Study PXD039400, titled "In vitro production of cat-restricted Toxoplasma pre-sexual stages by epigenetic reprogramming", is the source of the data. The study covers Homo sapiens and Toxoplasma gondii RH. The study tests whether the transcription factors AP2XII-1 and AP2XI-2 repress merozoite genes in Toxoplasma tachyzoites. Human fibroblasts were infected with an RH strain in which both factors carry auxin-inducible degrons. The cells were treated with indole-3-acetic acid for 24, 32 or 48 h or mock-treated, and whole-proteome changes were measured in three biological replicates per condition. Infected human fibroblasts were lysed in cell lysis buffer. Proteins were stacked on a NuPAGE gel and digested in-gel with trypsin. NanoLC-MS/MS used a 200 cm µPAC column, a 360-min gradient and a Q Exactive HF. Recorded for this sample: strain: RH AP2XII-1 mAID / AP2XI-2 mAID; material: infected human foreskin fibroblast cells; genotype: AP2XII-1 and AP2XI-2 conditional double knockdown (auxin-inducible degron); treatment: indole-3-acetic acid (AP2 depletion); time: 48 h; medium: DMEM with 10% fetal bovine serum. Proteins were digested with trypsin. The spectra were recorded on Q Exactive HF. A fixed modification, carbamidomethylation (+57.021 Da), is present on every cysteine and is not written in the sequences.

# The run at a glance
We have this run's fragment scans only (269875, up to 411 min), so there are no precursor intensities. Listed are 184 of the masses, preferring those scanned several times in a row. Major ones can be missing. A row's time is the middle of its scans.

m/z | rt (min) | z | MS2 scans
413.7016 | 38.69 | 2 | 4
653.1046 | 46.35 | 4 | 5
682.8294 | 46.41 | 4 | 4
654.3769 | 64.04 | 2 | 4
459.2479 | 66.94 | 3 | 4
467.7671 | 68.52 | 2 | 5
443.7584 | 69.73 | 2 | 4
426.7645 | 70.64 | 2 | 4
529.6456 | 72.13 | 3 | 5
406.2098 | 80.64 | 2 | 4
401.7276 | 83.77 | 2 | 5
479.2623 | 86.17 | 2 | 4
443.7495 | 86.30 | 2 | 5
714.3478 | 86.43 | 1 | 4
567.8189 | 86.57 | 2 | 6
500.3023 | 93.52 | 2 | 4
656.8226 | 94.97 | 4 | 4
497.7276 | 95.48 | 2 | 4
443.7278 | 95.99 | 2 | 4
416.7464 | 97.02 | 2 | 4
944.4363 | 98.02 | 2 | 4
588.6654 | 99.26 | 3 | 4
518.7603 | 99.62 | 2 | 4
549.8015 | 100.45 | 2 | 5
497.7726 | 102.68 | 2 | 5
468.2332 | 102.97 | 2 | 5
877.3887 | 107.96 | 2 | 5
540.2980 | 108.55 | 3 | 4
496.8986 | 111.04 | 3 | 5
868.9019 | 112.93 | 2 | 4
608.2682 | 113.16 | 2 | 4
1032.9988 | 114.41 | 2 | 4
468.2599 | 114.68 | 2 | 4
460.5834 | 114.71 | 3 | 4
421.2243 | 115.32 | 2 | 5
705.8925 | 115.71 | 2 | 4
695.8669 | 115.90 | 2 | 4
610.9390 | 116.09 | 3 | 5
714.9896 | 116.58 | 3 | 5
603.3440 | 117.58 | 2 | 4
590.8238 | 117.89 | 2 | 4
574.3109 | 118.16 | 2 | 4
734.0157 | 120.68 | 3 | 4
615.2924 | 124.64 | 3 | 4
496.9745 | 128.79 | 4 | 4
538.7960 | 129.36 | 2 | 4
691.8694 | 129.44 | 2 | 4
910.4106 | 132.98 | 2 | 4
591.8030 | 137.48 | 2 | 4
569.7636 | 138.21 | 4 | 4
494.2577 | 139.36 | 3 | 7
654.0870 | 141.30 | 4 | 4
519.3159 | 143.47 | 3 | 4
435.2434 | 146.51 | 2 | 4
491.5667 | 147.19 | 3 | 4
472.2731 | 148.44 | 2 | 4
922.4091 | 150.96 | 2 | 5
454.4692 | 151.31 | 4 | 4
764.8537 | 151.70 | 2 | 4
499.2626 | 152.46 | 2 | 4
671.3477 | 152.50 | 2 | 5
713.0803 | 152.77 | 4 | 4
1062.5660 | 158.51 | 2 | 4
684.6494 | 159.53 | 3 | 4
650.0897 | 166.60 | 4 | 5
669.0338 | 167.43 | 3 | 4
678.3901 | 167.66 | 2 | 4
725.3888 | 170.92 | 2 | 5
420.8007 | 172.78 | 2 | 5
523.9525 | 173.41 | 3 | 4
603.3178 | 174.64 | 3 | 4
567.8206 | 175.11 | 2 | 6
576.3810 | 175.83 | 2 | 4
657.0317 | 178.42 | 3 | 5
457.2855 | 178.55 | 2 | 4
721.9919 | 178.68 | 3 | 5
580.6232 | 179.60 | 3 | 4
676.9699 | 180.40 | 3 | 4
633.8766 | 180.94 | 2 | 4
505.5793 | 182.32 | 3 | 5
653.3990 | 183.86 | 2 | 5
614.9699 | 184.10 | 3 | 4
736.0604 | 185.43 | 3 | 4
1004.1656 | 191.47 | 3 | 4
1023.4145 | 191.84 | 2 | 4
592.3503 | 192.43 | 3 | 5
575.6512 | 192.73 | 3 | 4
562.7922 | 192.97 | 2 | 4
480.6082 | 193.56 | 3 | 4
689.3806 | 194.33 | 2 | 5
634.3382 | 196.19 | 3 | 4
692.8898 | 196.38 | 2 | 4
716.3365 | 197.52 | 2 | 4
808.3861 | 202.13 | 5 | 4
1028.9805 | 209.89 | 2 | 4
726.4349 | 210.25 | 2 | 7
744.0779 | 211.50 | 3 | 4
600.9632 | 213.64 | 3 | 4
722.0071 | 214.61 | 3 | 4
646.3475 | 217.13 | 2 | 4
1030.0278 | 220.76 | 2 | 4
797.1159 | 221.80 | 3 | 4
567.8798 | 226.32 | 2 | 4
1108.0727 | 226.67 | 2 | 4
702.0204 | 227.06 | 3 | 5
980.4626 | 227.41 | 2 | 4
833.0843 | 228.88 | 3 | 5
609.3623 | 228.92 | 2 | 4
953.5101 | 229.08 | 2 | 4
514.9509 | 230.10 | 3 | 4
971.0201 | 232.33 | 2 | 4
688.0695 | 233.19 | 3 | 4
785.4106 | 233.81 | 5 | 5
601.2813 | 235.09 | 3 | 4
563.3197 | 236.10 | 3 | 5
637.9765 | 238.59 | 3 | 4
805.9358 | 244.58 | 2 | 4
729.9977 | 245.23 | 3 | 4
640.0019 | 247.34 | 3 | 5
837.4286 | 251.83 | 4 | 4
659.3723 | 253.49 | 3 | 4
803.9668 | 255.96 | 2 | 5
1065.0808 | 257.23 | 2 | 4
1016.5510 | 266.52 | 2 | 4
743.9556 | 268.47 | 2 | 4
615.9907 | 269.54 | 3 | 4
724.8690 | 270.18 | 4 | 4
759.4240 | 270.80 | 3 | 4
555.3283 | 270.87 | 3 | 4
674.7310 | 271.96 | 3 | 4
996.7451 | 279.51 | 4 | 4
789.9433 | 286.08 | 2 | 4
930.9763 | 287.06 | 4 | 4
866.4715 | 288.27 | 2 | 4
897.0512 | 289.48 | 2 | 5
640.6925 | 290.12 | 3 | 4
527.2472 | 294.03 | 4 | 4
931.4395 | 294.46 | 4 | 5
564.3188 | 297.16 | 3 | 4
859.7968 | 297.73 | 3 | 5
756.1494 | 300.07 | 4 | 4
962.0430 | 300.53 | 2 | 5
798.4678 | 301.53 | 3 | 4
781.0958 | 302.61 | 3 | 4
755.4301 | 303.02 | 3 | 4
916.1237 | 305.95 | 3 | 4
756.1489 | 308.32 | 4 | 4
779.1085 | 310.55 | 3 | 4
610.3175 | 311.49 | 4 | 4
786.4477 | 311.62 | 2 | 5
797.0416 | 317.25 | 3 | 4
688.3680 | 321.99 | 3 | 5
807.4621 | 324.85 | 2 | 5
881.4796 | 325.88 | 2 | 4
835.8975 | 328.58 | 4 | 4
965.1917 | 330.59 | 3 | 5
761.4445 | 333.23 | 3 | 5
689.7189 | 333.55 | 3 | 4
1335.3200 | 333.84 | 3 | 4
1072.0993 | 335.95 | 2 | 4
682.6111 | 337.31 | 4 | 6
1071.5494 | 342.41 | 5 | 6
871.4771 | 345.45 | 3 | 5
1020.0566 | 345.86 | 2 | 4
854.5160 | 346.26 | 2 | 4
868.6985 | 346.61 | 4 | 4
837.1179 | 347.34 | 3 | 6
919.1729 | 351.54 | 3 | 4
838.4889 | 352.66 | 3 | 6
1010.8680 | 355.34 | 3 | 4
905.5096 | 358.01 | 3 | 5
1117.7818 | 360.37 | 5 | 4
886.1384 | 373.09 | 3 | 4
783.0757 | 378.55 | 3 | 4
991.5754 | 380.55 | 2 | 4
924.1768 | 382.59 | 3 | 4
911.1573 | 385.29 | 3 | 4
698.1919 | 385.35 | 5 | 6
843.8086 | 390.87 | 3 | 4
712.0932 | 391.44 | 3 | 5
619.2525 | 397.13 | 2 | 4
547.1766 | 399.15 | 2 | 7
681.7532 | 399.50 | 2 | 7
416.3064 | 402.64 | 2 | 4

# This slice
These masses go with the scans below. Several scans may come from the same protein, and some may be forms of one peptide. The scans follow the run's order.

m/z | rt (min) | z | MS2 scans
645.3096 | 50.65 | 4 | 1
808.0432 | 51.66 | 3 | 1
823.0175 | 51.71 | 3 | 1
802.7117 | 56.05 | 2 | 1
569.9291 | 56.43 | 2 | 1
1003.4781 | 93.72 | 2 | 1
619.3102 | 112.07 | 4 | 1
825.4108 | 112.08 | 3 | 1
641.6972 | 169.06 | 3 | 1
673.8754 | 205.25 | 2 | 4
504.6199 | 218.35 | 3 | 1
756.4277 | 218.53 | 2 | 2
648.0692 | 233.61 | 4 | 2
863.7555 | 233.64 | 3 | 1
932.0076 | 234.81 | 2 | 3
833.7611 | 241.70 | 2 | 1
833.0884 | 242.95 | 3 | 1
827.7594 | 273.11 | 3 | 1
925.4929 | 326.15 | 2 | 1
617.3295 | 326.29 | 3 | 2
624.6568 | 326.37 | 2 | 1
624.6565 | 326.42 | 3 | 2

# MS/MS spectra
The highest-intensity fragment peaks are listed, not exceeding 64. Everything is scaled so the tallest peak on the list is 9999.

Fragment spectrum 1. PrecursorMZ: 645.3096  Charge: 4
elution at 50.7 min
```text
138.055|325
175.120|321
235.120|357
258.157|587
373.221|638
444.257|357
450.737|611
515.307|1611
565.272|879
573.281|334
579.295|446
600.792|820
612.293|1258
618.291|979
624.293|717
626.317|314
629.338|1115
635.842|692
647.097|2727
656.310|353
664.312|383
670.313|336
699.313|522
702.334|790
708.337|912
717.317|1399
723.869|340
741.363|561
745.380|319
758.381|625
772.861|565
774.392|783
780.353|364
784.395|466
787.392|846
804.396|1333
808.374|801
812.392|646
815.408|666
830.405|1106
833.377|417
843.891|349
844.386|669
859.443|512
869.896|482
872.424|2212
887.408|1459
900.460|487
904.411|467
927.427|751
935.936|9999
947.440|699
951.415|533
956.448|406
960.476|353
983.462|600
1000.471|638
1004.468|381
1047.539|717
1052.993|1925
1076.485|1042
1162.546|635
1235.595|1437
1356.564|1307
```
Peptide matches:
1. AM[+15.9949]AALPHPSAAESQAGGDAAGADPSRR, probability 99%
From: Putative splicing factor 3b, subunit 3 (BN1205_024620, B9PGZ9, Toxoplasma gondii)
Ion assignments: 175.120 -> y1, 235.120 -> int PH, 258.157 -> y4^2, 450.737 -> y9^2, 515.307 -> y4, 565.272 -> y12^2, 573.281 -> b12-H2O^2, 600.792 -> y13^2, 624.293 -> y20^3, 656.310 -> y14-NH3^2, 702.334 -> y22^3, 741.363 -> y7-NH3, 758.381 -> y7, 772.861 -> y16^2, 787.392 -> y25^3, 808.374 -> y17^2, 812.392 -> y8-NH3, 843.891 -> y18^2, 844.386 -> y18^2 M+1, 887.408 -> y19^2, 900.460 -> y9, 927.427 -> y20-NH3^2, 935.936 -> y20^2, 1004.468 -> y21^2, 1052.993 -> y22^2

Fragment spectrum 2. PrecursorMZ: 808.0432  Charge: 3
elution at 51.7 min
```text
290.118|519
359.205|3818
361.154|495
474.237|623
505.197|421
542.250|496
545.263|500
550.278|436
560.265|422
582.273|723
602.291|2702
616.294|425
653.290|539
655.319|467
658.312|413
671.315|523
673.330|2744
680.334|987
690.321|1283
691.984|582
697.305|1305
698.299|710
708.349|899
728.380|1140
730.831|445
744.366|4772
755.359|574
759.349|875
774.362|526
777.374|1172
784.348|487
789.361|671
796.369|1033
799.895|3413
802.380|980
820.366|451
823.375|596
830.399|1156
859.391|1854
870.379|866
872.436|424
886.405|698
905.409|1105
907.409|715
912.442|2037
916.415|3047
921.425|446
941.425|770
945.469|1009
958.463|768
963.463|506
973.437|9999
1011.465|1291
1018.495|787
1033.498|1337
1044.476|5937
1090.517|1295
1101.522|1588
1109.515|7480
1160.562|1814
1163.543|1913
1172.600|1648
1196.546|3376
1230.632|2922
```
Relative to scan 1, this peptide measures about 156.10 Da lighter. Moved by the same mass: scan 1's y4 to 359.205 (y3 here), y7 to 602.291 (y6 here), y9 to 744.366 (y8 here).
Peptide matches:
1. AM[+15.9949]AALPHPSAAESQAGGDAAGADPSR, probability 99%
From: Putative splicing factor 3b, subunit 3 (BN1205_024620, B9PGZ9, Toxoplasma gondii)
Ion assignments: 290.118 -> b3, 359.205 -> y3, 361.154 -> b4, 474.237 -> b5, 545.263 -> y5, 582.273 -> b12^2, 602.291 -> y6, 655.319 -> y7-H2O, 673.330 -> y7, 708.349 -> b7, 744.366 -> y8, 802.380 -> prec-NH3^3, 859.391 -> y9, 916.415 -> y10, 945.469 -> b10-H2O, 963.463 -> b10, 973.437 -> y11, 1044.476 -> y12, 1163.543 -> b12

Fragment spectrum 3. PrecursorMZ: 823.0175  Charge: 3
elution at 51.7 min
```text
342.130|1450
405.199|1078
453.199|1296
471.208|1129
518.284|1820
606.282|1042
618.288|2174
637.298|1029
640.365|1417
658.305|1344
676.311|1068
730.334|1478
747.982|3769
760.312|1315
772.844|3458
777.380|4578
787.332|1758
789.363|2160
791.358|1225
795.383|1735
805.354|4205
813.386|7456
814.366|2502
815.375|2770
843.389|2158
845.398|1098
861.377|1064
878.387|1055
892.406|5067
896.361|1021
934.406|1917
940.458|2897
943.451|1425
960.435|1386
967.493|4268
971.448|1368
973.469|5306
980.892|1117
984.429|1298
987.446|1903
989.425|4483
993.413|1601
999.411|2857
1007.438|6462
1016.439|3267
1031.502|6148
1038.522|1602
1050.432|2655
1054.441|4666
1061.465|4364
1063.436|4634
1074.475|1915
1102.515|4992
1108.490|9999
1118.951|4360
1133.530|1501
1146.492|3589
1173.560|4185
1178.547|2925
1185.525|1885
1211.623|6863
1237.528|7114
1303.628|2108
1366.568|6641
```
Peptide matches:
1. VNQEEEEDKEETDDMQLEEK, probability 99%
From: Putative splicing factor 3b, subunit 3 (BN1205_024620, B9PGZ9, Toxoplasma gondii)
Ion assignments: 405.199 -> y3, 518.284 -> y4, 777.380 -> y6, 805.354 -> y13^2, 892.406 -> y7, 934.406 -> y15^2, 989.425 -> y8-H2O, 1007.438 -> y8, 1054.441 -> y17-H2O^2, 1063.436 -> y17^2, 1108.490 -> y9, 1118.951 -> y18-NH3^2, 1237.528 -> y10, 1366.568 -> y11

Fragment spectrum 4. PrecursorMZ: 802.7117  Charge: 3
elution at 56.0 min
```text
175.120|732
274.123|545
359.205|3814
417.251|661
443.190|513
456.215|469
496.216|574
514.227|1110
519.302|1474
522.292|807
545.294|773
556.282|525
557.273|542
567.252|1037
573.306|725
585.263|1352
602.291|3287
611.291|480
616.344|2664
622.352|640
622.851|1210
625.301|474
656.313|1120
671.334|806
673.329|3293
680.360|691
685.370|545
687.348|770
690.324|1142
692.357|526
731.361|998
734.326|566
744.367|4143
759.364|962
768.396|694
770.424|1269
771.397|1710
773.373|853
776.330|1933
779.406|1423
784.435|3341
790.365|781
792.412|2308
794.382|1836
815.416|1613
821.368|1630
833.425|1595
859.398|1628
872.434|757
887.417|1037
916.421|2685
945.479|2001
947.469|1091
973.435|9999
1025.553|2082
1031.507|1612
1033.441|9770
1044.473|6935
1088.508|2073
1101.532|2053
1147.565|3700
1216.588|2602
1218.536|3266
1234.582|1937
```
Relative to scan 2, this peptide measures about 15.99 Da lighter. Shared peaks include scan 2's y3, y6, y7, y8, y9, y10, y11 and y12. Shifted by that mass: that scan's b3 to 274.123, b7 to 692.357, b12 to 1147.565.
Peptide matches:
1. AMAALPHPSAAESQAGGDAAGADPSR, probability 99%
From: Putative splicing factor 3b, subunit 3 (BN1205_024620, B9PGZ9, Toxoplasma gondii)
Ion assignments: 175.120 -> y1, 274.123 -> b3, 359.205 -> y3, 514.227 -> y12-NH3^2, 585.263 -> y6-NH3, 602.291 -> y6, 673.329 -> y7, 692.357 -> b7, 744.367 -> y8, 771.397 -> b8-H2O, 859.398 -> y9, 916.421 -> y10, 973.435 -> y11, 1044.473 -> y12, 1147.565 -> b12, 1216.588 -> b13-H2O, 1234.582 -> b13

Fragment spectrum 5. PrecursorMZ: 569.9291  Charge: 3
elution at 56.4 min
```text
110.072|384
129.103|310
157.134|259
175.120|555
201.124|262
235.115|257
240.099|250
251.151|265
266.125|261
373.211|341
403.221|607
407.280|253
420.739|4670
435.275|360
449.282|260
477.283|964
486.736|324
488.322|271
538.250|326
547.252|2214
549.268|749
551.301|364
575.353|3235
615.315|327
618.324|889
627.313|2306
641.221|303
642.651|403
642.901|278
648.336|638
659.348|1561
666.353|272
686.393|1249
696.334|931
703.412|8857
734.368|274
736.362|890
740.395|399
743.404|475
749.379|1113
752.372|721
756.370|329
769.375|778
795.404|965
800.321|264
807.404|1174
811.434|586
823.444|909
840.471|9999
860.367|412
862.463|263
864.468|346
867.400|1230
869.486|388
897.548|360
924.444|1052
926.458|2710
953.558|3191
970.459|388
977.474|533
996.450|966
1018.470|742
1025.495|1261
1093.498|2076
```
Peptide matches:
1. EQQDLPEDHYGTFK isolated at M+1, probability 90%
From: Putative splicing factor 3b, subunit 3 (BN1205_024620, B9PGZ9, Toxoplasma gondii)
Ion assignments: 110.072 -> immonium H, 129.103 -> y1-H2O, 240.099 -> b2-H2O, 538.250 -> y9-H2O^2, 547.252 -> y9^2, 615.315 -> y5, 734.368 -> y6-H2O, 752.372 -> y6, 867.400 -> y7, 996.450 -> y8, 1093.498 -> y9

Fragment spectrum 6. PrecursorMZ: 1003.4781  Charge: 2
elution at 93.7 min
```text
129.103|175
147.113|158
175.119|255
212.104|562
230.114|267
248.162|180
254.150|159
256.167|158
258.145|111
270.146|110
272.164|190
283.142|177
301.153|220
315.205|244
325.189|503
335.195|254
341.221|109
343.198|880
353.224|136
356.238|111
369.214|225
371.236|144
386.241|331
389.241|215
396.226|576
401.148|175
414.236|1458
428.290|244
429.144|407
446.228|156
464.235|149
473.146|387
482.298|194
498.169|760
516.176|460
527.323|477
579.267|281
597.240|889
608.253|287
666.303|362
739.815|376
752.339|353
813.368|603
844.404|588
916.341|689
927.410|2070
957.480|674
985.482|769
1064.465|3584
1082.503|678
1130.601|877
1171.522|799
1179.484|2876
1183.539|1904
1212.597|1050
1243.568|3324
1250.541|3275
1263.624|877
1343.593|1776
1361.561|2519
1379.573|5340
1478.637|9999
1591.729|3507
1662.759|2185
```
Peptide matches:
1. ASALAIVEADHNAYDESTK isolated at M+1, probability 99%
From: Putative splicing factor 3b, subunit 3 (BN1205_024620, B9PGZ9, Toxoplasma gondii)
Ion assignments: 129.103 -> y1-H2O, 147.113 -> y1, 212.104 -> b3-H2O, 230.114 -> b3, 248.162 -> y2, 256.167 -> int ALA, 315.205 -> a4, 325.189 -> b4-H2O, 335.195 -> y3, 343.198 -> b4, 386.241 -> a5, 396.226 -> b5-H2O, 414.236 -> b5, 446.228 -> y4-H2O, 464.235 -> y4, 527.323 -> b6, 579.267 -> y5, 739.815 -> y13^2, 813.368 -> y7, 927.410 -> y8, 1064.465 -> y9, 1179.484 -> y10, 1250.541 -> y11, 1263.624 -> b13, 1361.561 -> y12-H2O, 1379.573 -> y12, 1478.637 -> y13, 1591.729 -> y14, 1662.759 -> y15

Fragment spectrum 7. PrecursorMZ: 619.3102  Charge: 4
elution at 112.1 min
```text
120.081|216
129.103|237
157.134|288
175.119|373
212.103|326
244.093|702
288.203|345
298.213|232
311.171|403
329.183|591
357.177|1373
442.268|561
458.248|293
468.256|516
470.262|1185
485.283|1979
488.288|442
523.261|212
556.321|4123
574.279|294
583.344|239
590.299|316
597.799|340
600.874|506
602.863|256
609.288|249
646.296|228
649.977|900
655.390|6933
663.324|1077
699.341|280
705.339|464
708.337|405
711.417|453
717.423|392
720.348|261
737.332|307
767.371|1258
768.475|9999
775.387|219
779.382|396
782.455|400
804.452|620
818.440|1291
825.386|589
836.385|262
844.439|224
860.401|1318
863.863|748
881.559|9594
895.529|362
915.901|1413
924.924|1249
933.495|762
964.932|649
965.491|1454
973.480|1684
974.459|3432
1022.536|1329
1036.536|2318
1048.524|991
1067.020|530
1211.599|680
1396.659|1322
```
Peptide matches:
1. ASALAIVEADHNAYDESTKAEIR, probability 99%
From: Putative splicing factor 3b, subunit 3 (BN1205_024620, B9PGZ9, Toxoplasma gondii)
Ion assignments: 175.119 -> y1, 212.103 -> b3-H2O, 288.203 -> y2, 298.213 -> int LAI, 311.171 -> int KAE-H2O, 329.183 -> int KAE, 442.268 -> int KAEI, 458.248 -> y8-H2O^2, 488.288 -> y4, 649.977 -> y17^3, 705.339 -> b14-NH3^2, 717.423 -> y6, 767.371 -> y13^2, 804.452 -> y7, 860.401 -> y15^2, 915.901 -> y16-H2O^2, 924.924 -> y16^2, 933.495 -> y8, 974.459 -> y17^2, 1048.524 -> y9, 1211.599 -> y10, 1396.659 -> y12
Probable co-eluting peptide: GDAIILVAPVNR, 2+, precursor 619.37. Ions: 244.093 -> b3, 357.177 -> b4, 470.262 -> b5, 485.283 -> y4, 556.321 -> y5, 583.344 -> b6, 655.390 -> y6, 768.475 -> y7, 881.559 -> y8

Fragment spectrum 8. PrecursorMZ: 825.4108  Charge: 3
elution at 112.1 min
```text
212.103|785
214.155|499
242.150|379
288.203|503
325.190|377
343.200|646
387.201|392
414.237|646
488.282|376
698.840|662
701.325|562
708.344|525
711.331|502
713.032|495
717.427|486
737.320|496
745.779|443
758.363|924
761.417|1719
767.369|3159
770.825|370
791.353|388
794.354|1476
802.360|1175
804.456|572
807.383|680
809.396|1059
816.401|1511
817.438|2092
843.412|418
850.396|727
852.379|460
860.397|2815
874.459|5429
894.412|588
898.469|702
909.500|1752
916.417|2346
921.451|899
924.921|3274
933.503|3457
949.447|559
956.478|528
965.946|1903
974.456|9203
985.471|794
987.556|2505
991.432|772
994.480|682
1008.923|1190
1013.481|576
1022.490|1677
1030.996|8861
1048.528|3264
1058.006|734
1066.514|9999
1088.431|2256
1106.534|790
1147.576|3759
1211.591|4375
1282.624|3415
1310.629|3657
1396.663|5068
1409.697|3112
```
The same neutral mass as scan 7, at another charge and at about the same time. The peaks in common include that scan's y8, y9, y10, y12, y13^2, y15^2, y16^2 and y17^2.
Peptide matches:
1. ASALAIVEADHNAYDESTKAEIR, probability 99%
From: Putative splicing factor 3b, subunit 3 (BN1205_024620, B9PGZ9, Toxoplasma gondii)
Ion assignments: 212.103 -> b3-H2O, 288.203 -> y2, 325.190 -> b4-H2O, 343.200 -> b4, 414.237 -> b5, 488.282 -> y4, 698.840 -> y12^2, 717.427 -> y6, 758.363 -> y13-H2O^2, 767.369 -> y13^2, 804.456 -> y7, 860.397 -> y15^2, 916.417 -> y16-NH3^2, 924.921 -> y16^2, 933.503 -> y8, 965.946 -> y17-NH3^2, 974.456 -> y17^2, 985.471 -> b19-NH3^2, 1022.490 -> y18-NH3^2, 1030.996 -> y18^2, 1048.528 -> y9, 1058.006 -> y19-NH3^2, 1066.514 -> y19^2, 1211.591 -> y10, 1282.624 -> y11, 1396.663 -> y12

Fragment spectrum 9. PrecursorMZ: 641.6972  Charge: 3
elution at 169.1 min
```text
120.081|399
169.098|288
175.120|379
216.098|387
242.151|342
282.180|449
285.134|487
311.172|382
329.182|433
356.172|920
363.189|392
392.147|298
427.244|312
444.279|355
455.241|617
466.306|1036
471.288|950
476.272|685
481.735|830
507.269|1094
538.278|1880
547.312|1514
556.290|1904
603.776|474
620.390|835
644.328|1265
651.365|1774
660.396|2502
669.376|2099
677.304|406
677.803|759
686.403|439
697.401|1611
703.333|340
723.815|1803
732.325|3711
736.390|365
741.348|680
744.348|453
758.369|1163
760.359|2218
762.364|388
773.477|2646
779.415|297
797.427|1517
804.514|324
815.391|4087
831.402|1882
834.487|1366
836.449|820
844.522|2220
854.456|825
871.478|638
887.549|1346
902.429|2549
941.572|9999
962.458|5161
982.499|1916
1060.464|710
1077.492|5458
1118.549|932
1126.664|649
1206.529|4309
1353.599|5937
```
Peptide matches:
1. FHAVTLQGQPAILALSEK, probability 99%
From: Putative splicing factor 3b, subunit 3 (BN1205_024620, B9PGZ9, Toxoplasma gondii)
Ion assignments: 120.081 -> immonium F, 282.180 -> int PAI, 285.134 -> b2, 356.172 -> b3, 363.189 -> y3, 427.244 -> a4, 455.241 -> b4, 466.306 -> int PAILA, 471.288 -> y9^2, 476.272 -> y4, 538.278 -> b5-H2O, 547.312 -> y5, 556.290 -> b5, 651.365 -> b6-H2O, 660.396 -> y6, 669.376 -> b6, 773.477 -> y7, 779.415 -> b7-H2O, 797.427 -> b7, 836.449 -> b8-H2O, 844.522 -> y8, 854.456 -> b8, 941.572 -> y9, 1126.664 -> y11

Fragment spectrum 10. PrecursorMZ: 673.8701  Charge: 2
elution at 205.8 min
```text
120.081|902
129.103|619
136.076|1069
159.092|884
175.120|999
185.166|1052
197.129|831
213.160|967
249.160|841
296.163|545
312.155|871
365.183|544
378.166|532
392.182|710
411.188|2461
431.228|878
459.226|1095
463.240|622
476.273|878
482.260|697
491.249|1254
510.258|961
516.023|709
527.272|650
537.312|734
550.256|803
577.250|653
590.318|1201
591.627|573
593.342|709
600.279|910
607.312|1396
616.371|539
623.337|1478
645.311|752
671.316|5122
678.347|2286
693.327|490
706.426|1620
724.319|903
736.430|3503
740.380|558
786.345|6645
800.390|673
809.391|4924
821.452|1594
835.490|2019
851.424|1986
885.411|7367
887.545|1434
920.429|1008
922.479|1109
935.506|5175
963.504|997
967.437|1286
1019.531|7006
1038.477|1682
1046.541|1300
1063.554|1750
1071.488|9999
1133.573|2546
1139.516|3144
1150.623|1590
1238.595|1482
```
Peptide matches:
1. IVNPLMAMTIDK isolated at M+1, probability 99%
From: Putative splicing factor 3b, subunit 3 (BN1205_024620, B9PGZ9, Toxoplasma gondii)
Ion assignments: 129.103 -> y1-H2O, 185.166 -> a2, 213.160 -> b2, 476.273 -> y4, 607.312 -> y5, 645.311 -> int PLMAMT, 678.347 -> y6, 809.391 -> y7, 922.479 -> y8, 1019.531 -> y9, 1133.573 -> y10

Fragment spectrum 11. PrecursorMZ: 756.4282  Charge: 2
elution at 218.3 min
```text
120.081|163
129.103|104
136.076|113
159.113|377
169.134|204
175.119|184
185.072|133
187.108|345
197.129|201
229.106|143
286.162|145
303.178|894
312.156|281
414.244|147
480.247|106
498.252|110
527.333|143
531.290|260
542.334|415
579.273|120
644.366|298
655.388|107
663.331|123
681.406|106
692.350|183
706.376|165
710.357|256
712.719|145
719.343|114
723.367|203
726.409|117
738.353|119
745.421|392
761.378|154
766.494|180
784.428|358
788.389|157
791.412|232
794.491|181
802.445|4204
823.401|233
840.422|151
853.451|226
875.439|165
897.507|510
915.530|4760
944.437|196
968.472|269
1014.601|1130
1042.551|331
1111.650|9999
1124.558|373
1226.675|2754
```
Peptide matches:
1. SVVDPVLGTLLDQR, probability 99%
From: Putative splicing factor 3b, subunit 3 (BN1205_024620, B9PGZ9, Toxoplasma gondii)
Ion assignments: 159.113 -> a2, 169.134 -> int PV-CO, 175.119 -> y1, 187.108 -> b2, 197.129 -> int PV, 303.178 -> y2, 312.156 -> int VDP, 480.247 -> b5-H2O, 498.252 -> b5, 531.290 -> y4, 745.421 -> y6, 784.428 -> y7-H2O, 802.445 -> y7, 915.530 -> y8, 1014.601 -> y9, 1111.650 -> y10, 1226.675 -> y11

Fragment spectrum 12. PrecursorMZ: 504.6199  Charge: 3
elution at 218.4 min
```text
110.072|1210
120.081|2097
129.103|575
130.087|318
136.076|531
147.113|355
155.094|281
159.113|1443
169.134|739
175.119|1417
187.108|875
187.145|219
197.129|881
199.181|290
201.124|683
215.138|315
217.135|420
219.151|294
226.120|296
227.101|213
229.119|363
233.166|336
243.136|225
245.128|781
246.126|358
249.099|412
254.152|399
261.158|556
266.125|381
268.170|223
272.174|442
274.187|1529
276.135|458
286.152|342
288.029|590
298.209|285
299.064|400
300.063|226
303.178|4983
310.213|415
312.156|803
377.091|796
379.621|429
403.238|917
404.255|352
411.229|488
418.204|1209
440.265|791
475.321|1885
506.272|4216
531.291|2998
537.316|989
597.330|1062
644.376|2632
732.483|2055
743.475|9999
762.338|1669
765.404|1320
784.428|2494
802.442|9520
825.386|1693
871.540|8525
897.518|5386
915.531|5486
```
Same neutral mass as scan 11, at another charge and at about the same time. Shared peaks include that scan's b2, y1, y2, y4, y7 and y8.
Peptide matches:
1. SVVDPVLGTLLDQR, probability 99%
From: Putative splicing factor 3b, subunit 3 (BN1205_024620, B9PGZ9, Toxoplasma gondii)
Ion assignments: 159.113 -> a2, 169.134 -> int PV-CO, 175.119 -> y1, 187.108 -> b2, 187.145 -> int TL-CO, 197.129 -> int PV, 201.124 -> int LD-CO, 215.138 -> int TL, 229.119 -> int LD, 268.170 -> b3-H2O, 286.152 -> y2-NH3, 303.178 -> y2, 310.213 -> int PVL, 312.156 -> int VDP, 418.204 -> y3, 531.291 -> y4, 597.330 -> b6, 644.376 -> y5, 784.428 -> y7-H2O, 802.442 -> y7, 897.518 -> y8-H2O, 915.531 -> y8

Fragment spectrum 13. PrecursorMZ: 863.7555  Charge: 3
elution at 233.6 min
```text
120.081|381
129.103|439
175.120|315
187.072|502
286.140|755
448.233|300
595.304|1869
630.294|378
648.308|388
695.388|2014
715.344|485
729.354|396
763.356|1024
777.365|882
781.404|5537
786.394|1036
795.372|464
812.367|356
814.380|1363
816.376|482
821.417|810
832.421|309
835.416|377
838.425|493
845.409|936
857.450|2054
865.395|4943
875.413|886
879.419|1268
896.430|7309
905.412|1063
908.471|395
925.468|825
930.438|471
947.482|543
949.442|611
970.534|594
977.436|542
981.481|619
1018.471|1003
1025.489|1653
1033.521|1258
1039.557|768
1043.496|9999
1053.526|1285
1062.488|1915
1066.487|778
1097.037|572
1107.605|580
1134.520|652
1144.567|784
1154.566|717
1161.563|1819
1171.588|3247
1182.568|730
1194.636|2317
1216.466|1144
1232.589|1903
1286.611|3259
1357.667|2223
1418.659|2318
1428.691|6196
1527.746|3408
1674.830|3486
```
Peptide matches:
1. GEVLDYHTFVAADKFDSVFICR, probability 99%
From: Putative splicing factor 3b, subunit 3 (BN1205_024620, B9PGZ9, Toxoplasma gondii)
Ion assignments: 120.081 -> immonium F, 175.120 -> y1, 187.072 -> b2, 286.140 -> b3, 448.233 -> y3, 595.304 -> y4, 781.404 -> y6, 814.380 -> b7, 838.425 -> b15-H2O^2, 879.419 -> y7-NH3, 896.430 -> y7, 1025.489 -> y8-H2O, 1043.496 -> y8, 1062.488 -> b9, 1154.566 -> y9-NH3, 1161.563 -> b10, 1171.588 -> y9, 1232.589 -> b11, 1286.611 -> y10, 1357.667 -> y11, 1418.659 -> b13, 1428.691 -> y12, 1527.746 -> y13, 1674.830 -> y14

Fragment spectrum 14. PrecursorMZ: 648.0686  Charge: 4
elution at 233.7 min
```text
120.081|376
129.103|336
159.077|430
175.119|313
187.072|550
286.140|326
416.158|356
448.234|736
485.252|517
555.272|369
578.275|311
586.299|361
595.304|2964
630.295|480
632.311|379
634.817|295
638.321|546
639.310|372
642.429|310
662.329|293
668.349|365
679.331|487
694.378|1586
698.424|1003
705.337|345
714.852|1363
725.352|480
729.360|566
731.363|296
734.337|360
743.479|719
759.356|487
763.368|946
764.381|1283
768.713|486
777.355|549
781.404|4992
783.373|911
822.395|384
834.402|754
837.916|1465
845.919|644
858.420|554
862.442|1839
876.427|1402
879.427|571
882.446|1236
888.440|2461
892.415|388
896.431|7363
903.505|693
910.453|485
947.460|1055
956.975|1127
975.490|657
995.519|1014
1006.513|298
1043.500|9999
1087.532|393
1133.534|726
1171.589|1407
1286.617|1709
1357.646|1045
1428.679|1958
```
The same neutral mass as scan 13, in a different charge state and at about the same time. The peaks in common include scan 13's y4, y6, y7, y8, y9, y10, y11 and y12.
Peptide matches:
1. GEVLDYHTFVAADKFDSVFICR, probability 99%
From: Putative splicing factor 3b, subunit 3 (BN1205_024620, B9PGZ9, Toxoplasma gondii)
Ion assignments: 120.081 -> immonium F, 159.077 -> a2, 175.119 -> y1, 187.072 -> b2, 286.140 -> b3, 416.158 -> int DYH, 448.234 -> y3, 485.252 -> int HTFV, 578.275 -> y4-NH3, 586.299 -> y9^2, 595.304 -> y4, 634.817 -> y10-H2O^2, 638.321 -> y16^3, 679.331 -> y11^2, 694.378 -> y5, 714.852 -> y12^2, 764.381 -> y13^2, 768.713 -> y19^3, 781.404 -> y6, 837.916 -> y14^2, 879.427 -> y15-H2O^2, 888.440 -> y15^2, 896.431 -> y7, 956.975 -> y16^2, 1043.500 -> y8, 1171.589 -> y9, 1286.617 -> y10, 1357.646 -> y11, 1428.679 -> y12

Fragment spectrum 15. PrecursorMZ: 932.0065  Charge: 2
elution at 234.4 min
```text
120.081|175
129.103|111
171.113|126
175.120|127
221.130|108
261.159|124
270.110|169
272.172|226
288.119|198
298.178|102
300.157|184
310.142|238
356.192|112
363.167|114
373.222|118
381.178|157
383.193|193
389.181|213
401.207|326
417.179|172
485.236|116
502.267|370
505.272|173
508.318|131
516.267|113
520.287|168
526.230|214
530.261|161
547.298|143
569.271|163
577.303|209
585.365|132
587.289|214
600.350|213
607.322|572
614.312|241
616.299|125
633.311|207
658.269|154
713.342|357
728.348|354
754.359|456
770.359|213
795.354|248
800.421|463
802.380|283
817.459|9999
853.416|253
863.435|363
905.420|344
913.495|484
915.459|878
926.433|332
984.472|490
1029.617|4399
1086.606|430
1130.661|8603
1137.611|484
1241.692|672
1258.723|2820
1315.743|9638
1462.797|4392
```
Peptide matches:
1. LGETFGQTVLPLSFTPR, probability 99%
From: Putative splicing factor 3b, subunit 3 (BN1205_024620, B9PGZ9, Toxoplasma gondii)
Ion assignments: 120.081 -> immonium F, 171.113 -> b2, 175.120 -> y1, 270.110 -> int GET-H2O, 272.172 -> y2, 288.119 -> int GET, 298.178 -> int PLS, 300.157 -> b3, 356.192 -> y3-NH3, 373.222 -> y3, 383.193 -> b4-H2O, 401.207 -> b4, 520.287 -> y4, 530.261 -> b5-H2O, 587.289 -> b6-H2O, 607.322 -> y5, 817.459 -> y7, 915.459 -> b9-H2O, 1029.617 -> y9, 1130.661 -> y10, 1241.692 -> y11-NH3, 1258.723 -> y11, 1315.743 -> y12, 1462.797 -> y13

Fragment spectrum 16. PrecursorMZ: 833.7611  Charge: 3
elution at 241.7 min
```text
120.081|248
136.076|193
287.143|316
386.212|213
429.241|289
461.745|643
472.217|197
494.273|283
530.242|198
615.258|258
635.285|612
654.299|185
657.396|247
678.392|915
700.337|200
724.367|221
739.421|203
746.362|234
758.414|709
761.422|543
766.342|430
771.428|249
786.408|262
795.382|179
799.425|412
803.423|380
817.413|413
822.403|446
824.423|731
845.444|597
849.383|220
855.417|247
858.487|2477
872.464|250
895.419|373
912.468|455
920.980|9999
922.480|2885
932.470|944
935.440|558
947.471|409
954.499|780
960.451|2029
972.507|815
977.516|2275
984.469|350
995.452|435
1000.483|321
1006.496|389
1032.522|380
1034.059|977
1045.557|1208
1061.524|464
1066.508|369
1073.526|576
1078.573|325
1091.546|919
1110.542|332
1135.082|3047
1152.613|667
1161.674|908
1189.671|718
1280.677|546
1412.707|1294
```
Peptide matches:
1. FSLSLVHSTPVEDYPM[+15.9949]ALTAFR isolated at M+2, probability 60%
From: Putative splicing factor 3b, subunit 3 (BN1205_024620, B9PGZ9, Toxoplasma gondii), if the peptide is right
Ion assignments: 120.081 -> immonium F, 136.076 -> immonium Y, 461.745 -> y8^2, 494.273 -> y4, 678.392 -> y6, 858.487 -> y8-CH4SO, 922.480 -> y8, 954.499 -> b9-H2O, 972.507 -> b9, 1412.707 -> b13

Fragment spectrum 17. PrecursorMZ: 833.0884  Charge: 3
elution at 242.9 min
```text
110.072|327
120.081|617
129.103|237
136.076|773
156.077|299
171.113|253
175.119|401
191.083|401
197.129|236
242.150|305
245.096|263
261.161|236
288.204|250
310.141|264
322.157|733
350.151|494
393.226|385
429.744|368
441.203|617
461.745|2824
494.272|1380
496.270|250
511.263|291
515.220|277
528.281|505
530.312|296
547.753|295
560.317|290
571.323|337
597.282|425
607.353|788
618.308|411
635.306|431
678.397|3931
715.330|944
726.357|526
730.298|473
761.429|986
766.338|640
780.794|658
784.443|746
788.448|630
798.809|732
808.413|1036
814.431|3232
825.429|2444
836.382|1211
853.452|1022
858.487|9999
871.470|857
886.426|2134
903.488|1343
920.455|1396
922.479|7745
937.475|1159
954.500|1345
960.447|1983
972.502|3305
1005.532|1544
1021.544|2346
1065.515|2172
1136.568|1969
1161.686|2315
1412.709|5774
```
Peptide matches:
1. FSLSLVHSTPVEDYPM[+15.9949]ALTAFR, probability 98%
From: Putative splicing factor 3b, subunit 3 (BN1205_024620, B9PGZ9, Toxoplasma gondii)
Ion assignments: 110.072 -> immonium H, 120.081 -> immonium F, 136.076 -> immonium Y, 175.119 -> y1, 197.129 -> int PV, 245.096 -> int PM[+15.9949], 393.226 -> y3, 429.744 -> y8-CH4SO^2, 461.745 -> y8^2, 494.272 -> y4, 607.353 -> y5, 678.397 -> y6, 761.429 -> y7-CH4SO, 784.443 -> b7, 808.413 -> y7-NH3, 825.429 -> y7, 853.452 -> b8-H2O, 858.487 -> y8-CH4SO, 871.470 -> b8, 922.479 -> y8, 954.500 -> b9-H2O, 1021.544 -> y9-CH4SO, 1136.568 -> y10-CH4SO, 1412.709 -> b13

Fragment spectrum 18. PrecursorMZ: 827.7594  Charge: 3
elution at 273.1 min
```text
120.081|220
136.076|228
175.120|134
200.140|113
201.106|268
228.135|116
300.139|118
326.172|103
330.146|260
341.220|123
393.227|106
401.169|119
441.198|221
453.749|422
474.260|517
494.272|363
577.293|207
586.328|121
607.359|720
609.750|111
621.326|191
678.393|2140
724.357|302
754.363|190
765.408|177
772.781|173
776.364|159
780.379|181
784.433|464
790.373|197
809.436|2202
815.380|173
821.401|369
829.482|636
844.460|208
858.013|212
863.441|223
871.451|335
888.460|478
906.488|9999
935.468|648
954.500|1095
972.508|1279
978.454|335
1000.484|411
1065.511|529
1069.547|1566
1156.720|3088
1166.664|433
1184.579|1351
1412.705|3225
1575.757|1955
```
Relative to scan 17, the neutral mass is about 15.99 Da lighter. Shared peaks include scan 17's b7, b8, b13, y1, y3, y4, y5 and y6. Shifted by that mass, divided by the ion's charge: scan 17's y7 to 809.436, y8 to 906.488, y8^2 to 453.749.
Peptide matches:
1. FSLSLVHSTPVEDYPMALTAFR, probability 99%
From: Putative splicing factor 3b, subunit 3 (BN1205_024620, B9PGZ9, Toxoplasma gondii)
Ion assignments: 120.081 -> immonium F, 136.076 -> immonium Y, 175.120 -> y1, 300.139 -> int PMA, 326.172 -> int PVE, 393.227 -> y3, 441.198 -> int PVED, 453.749 -> y8^2, 494.272 -> y4, 607.359 -> y5, 678.393 -> y6, 784.433 -> b7, 809.436 -> y7, 871.451 -> b8, 888.460 -> y8-H2O, 906.488 -> y8, 954.500 -> b9-H2O, 972.508 -> b9, 1069.547 -> b10, 1184.579 -> y10, 1412.705 -> b13, 1575.757 -> b14
Probable co-eluting peptide: NLIPFDQM[+15.9949]TIEDLNEAFPETK, 3+, precursor 827.74. Ions: 228.135 -> b2, 341.220 -> b3, 474.260 -> y4, 621.326 -> y5, 821.401 -> y7

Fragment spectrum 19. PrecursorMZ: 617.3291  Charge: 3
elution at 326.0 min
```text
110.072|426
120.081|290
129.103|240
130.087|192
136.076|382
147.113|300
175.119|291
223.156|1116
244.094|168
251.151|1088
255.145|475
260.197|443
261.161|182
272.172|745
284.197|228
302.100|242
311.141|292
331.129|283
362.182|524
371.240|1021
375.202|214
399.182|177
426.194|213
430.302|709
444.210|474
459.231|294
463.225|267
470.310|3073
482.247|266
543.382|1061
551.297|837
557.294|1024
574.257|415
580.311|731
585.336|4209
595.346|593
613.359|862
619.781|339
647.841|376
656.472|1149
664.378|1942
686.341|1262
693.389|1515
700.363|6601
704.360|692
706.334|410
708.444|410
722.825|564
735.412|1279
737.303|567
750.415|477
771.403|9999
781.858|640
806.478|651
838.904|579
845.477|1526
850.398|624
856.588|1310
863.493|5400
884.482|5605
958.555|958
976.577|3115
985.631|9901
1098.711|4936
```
Peptide matches:
1. LSENLFYVLADDVVPR, probability 99%
From: Putative splicing factor 3b, subunit 3 (BN1205_024620, B9PGZ9, Toxoplasma gondii)
Ion assignments: 120.081 -> immonium F, 136.076 -> immonium Y, 175.119 -> y1, 244.094 -> int EN, 255.145 -> y2-NH3, 261.161 -> int LF, 272.172 -> y2, 284.197 -> int VLA, 302.100 -> int ADD, 311.141 -> int FY, 371.240 -> y3, 375.202 -> int NLF, 426.194 -> b4-H2O, 444.210 -> b4, 470.310 -> y4, 557.294 -> b5, 585.336 -> y5, 700.363 -> y6, 704.360 -> b6, 771.403 -> y7, 850.398 -> b7-NH3, 884.482 -> y8

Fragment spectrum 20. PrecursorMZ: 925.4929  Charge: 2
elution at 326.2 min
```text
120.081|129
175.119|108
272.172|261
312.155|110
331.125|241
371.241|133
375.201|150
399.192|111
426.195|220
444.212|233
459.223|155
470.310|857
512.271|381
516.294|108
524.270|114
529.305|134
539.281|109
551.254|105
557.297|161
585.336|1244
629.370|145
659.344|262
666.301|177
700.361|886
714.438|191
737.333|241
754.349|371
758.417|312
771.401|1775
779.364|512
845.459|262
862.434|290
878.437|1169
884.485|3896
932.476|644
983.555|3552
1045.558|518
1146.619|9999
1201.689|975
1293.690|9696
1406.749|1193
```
The same neutral mass as scan 19, in a different charge state and at about the same time. Shared peaks include scan 19's y1, y2, y3, y4, y5, y6, y7 and y8.
Peptide matches:
1. LSENLFYVLADDVVPR, probability 99%
From: Putative splicing factor 3b, subunit 3 (BN1205_024620, B9PGZ9, Toxoplasma gondii)
Ion assignments: 120.081 -> immonium F, 175.119 -> y1, 272.172 -> y2, 312.155 -> b3-H2O, 331.125 -> int SEN, 371.241 -> y3, 375.201 -> int NLF, 426.195 -> b4-H2O, 444.212 -> b4, 470.310 -> y4, 539.281 -> b5-H2O, 557.297 -> b5, 585.336 -> y5, 700.361 -> y6, 771.401 -> y7, 884.485 -> y8, 983.555 -> y9, 1146.619 -> y10, 1293.690 -> y11

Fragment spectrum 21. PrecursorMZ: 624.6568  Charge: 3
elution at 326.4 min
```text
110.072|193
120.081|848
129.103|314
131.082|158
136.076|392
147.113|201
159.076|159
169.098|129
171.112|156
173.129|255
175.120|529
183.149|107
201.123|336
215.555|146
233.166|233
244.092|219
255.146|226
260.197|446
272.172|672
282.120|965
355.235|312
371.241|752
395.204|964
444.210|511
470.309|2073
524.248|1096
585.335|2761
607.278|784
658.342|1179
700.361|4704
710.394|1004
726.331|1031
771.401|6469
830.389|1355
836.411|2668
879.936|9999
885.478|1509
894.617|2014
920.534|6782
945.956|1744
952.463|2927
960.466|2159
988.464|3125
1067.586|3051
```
Peptide matches: unassigned

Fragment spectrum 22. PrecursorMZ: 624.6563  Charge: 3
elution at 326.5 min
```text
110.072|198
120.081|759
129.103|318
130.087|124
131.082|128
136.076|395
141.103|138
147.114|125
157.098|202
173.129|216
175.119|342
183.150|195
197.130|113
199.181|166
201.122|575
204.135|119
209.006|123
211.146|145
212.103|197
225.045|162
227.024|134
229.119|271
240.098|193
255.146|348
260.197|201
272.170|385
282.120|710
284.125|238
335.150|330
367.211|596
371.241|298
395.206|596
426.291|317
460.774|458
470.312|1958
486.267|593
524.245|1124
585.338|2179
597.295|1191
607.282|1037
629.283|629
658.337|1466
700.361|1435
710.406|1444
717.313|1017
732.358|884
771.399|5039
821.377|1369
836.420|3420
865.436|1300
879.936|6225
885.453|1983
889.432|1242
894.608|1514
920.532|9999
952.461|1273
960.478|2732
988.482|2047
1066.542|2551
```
Relative to scan 20, this peptide measures about 21.98 Da heavier. Recurring here: that scan's y1, y2, y3, y4, y5, y6 and y7.
Peptide matches:
1. LSENLFYVLADDVVPR with a sodium ion in place of a proton (+21.982 Da) (unlocalised), probability 90%
From: Putative splicing factor 3b, subunit 3 (BN1205_024620, B9PGZ9, Toxoplasma gondii)
Ion assignments: 120.081 -> immonium F, 136.076 -> immonium Y, 173.129 -> a2, 175.119 -> y1, 201.122 -> b2, 255.146 -> y2-NH3, 272.170 -> y2, 371.241 -> y3, 470.312 -> y4, 585.338 -> y5, 700.361 -> y6, 771.399 -> y7, 836.420 -> y14^2, 879.936 -> y15^2, 960.478 -> a8, 988.482 -> b8

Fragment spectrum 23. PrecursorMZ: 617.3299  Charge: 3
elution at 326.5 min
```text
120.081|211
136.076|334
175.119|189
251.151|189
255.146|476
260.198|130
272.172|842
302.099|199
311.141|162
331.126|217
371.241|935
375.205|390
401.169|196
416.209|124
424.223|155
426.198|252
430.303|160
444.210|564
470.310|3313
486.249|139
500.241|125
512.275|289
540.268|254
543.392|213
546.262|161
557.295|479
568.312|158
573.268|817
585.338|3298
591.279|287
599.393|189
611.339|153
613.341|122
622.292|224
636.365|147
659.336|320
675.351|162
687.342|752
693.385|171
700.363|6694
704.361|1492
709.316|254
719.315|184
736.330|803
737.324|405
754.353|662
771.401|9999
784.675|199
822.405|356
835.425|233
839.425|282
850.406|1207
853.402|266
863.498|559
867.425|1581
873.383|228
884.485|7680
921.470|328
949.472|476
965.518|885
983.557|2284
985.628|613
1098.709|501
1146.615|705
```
The same precursor as scan 19. The peaks in common include that scan's y1, y2, y3, y4, y5, y6, y7 and y8.
Peptide matches:
1. LSENLFYVLADDVVPR, probability 99%
From: Putative splicing factor 3b, subunit 3 (BN1205_024620, B9PGZ9, Toxoplasma gondii)
Ion assignments: 120.081 -> immonium F, 136.076 -> immonium Y, 175.119 -> y1, 255.146 -> y2-NH3, 272.172 -> y2, 302.099 -> int ADD, 311.141 -> int FY, 331.126 -> int SEN, 371.241 -> y3, 375.205 -> int NLF, 401.169 -> int ADDV, 424.223 -> int LFY, 426.198 -> b4-H2O, 444.210 -> b4, 470.310 -> y4, 540.268 -> b5-NH3, 557.295 -> b5, 568.312 -> y5-NH3, 585.338 -> y5, 687.342 -> b6-NH3, 700.363 -> y6, 704.361 -> b6, 771.401 -> y7, 850.406 -> b7-NH3, 867.425 -> b7, 884.485 -> y8, 949.472 -> b8-NH3, 983.557 -> y9, 1146.615 -> y10

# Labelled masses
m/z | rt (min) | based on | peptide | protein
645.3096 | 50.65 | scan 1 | AM[+15.9949]AALPHPSAAESQAGGDAAGADPSRR | Putative splicing factor 3b, subunit 3 (B9PGZ9)
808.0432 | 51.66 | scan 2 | AM[+15.9949]AALPHPSAAESQAGGDAAGADPSR | Putative splicing factor 3b, subunit 3 (B9PGZ9)
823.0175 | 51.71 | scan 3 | VNQEEEEDKEETDDMQLEEK | Putative splicing factor 3b, subunit 3 (B9PGZ9)
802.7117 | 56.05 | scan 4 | AMAALPHPSAAESQAGGDAAGADPSR | Putative splicing factor 3b, subunit 3 (B9PGZ9)
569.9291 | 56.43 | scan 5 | EQQDLPEDHYGTFK isolated at M+1 | Putative splicing factor 3b, subunit 3 (B9PGZ9)
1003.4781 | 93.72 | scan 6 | ASALAIVEADHNAYDESTK isolated at M+1 | Putative splicing factor 3b, subunit 3 (B9PGZ9)
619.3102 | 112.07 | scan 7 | ASALAIVEADHNAYDESTKAEIR | Putative splicing factor 3b, subunit 3 (B9PGZ9)
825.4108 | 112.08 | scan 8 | ASALAIVEADHNAYDESTKAEIR | Putative splicing factor 3b, subunit 3 (B9PGZ9)
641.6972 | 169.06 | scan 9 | FHAVTLQGQPAILALSEK | Putative splicing factor 3b, subunit 3 (B9PGZ9)
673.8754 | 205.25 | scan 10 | IVNPLMAMTIDK isolated at M+1 | Putative splicing factor 3b, subunit 3 (B9PGZ9)
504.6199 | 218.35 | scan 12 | SVVDPVLGTLLDQR | Putative splicing factor 3b, subunit 3 (B9PGZ9)
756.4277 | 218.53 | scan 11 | SVVDPVLGTLLDQR | Putative splicing factor 3b, subunit 3 (B9PGZ9)
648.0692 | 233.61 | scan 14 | GEVLDYHTFVAADKFDSVFICR | Putative splicing factor 3b, subunit 3 (B9PGZ9)
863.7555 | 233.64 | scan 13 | GEVLDYHTFVAADKFDSVFICR | Putative splicing factor 3b, subunit 3 (B9PGZ9)
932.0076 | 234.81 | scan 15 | LGETFGQTVLPLSFTPR | Putative splicing factor 3b, subunit 3 (B9PGZ9)
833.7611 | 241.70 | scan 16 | FSLSLVHSTPVEDYPM[+15.9949]ALTAFR isolated at M+2 (uncertain) | Putative splicing factor 3b, subunit 3 (B9PGZ9), if the peptide is right
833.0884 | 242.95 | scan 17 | FSLSLVHSTPVEDYPM[+15.9949]ALTAFR | Putative splicing factor 3b, subunit 3 (B9PGZ9)
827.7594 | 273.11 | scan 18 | FSLSLVHSTPVEDYPMALTAFR | Putative splicing factor 3b, subunit 3 (B9PGZ9)
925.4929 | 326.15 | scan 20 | LSENLFYVLADDVVPR | Putative splicing factor 3b, subunit 3 (B9PGZ9)
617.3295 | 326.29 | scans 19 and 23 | LSENLFYVLADDVVPR | Putative splicing factor 3b, subunit 3 (B9PGZ9)
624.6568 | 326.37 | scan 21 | no label | -
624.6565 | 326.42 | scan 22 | LSENLFYVLADDVVPR and a sodium ion in place of a proton (+21.982 Da), position not fixed by the fragments | Putative splicing factor 3b, subunit 3 (B9PGZ9)

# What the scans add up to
- Scans 1, 2, 3, 4, 5, 6, 7, 8, 9, 10, 11, 12, 13, 14, 15, 17, 18, 19, 20, 22 and 23: 13 peptides of Putative splicing factor 3b, subunit 3 (BN1205_024620, B9PGZ9, Toxoplasma gondii). These scans cover residues 677-690, 701-718, 770-836, 844-877, 889-900, 952-973, 1033-1048 and 1053-1074 of its 1233 residues. Scan 16 may belong here too.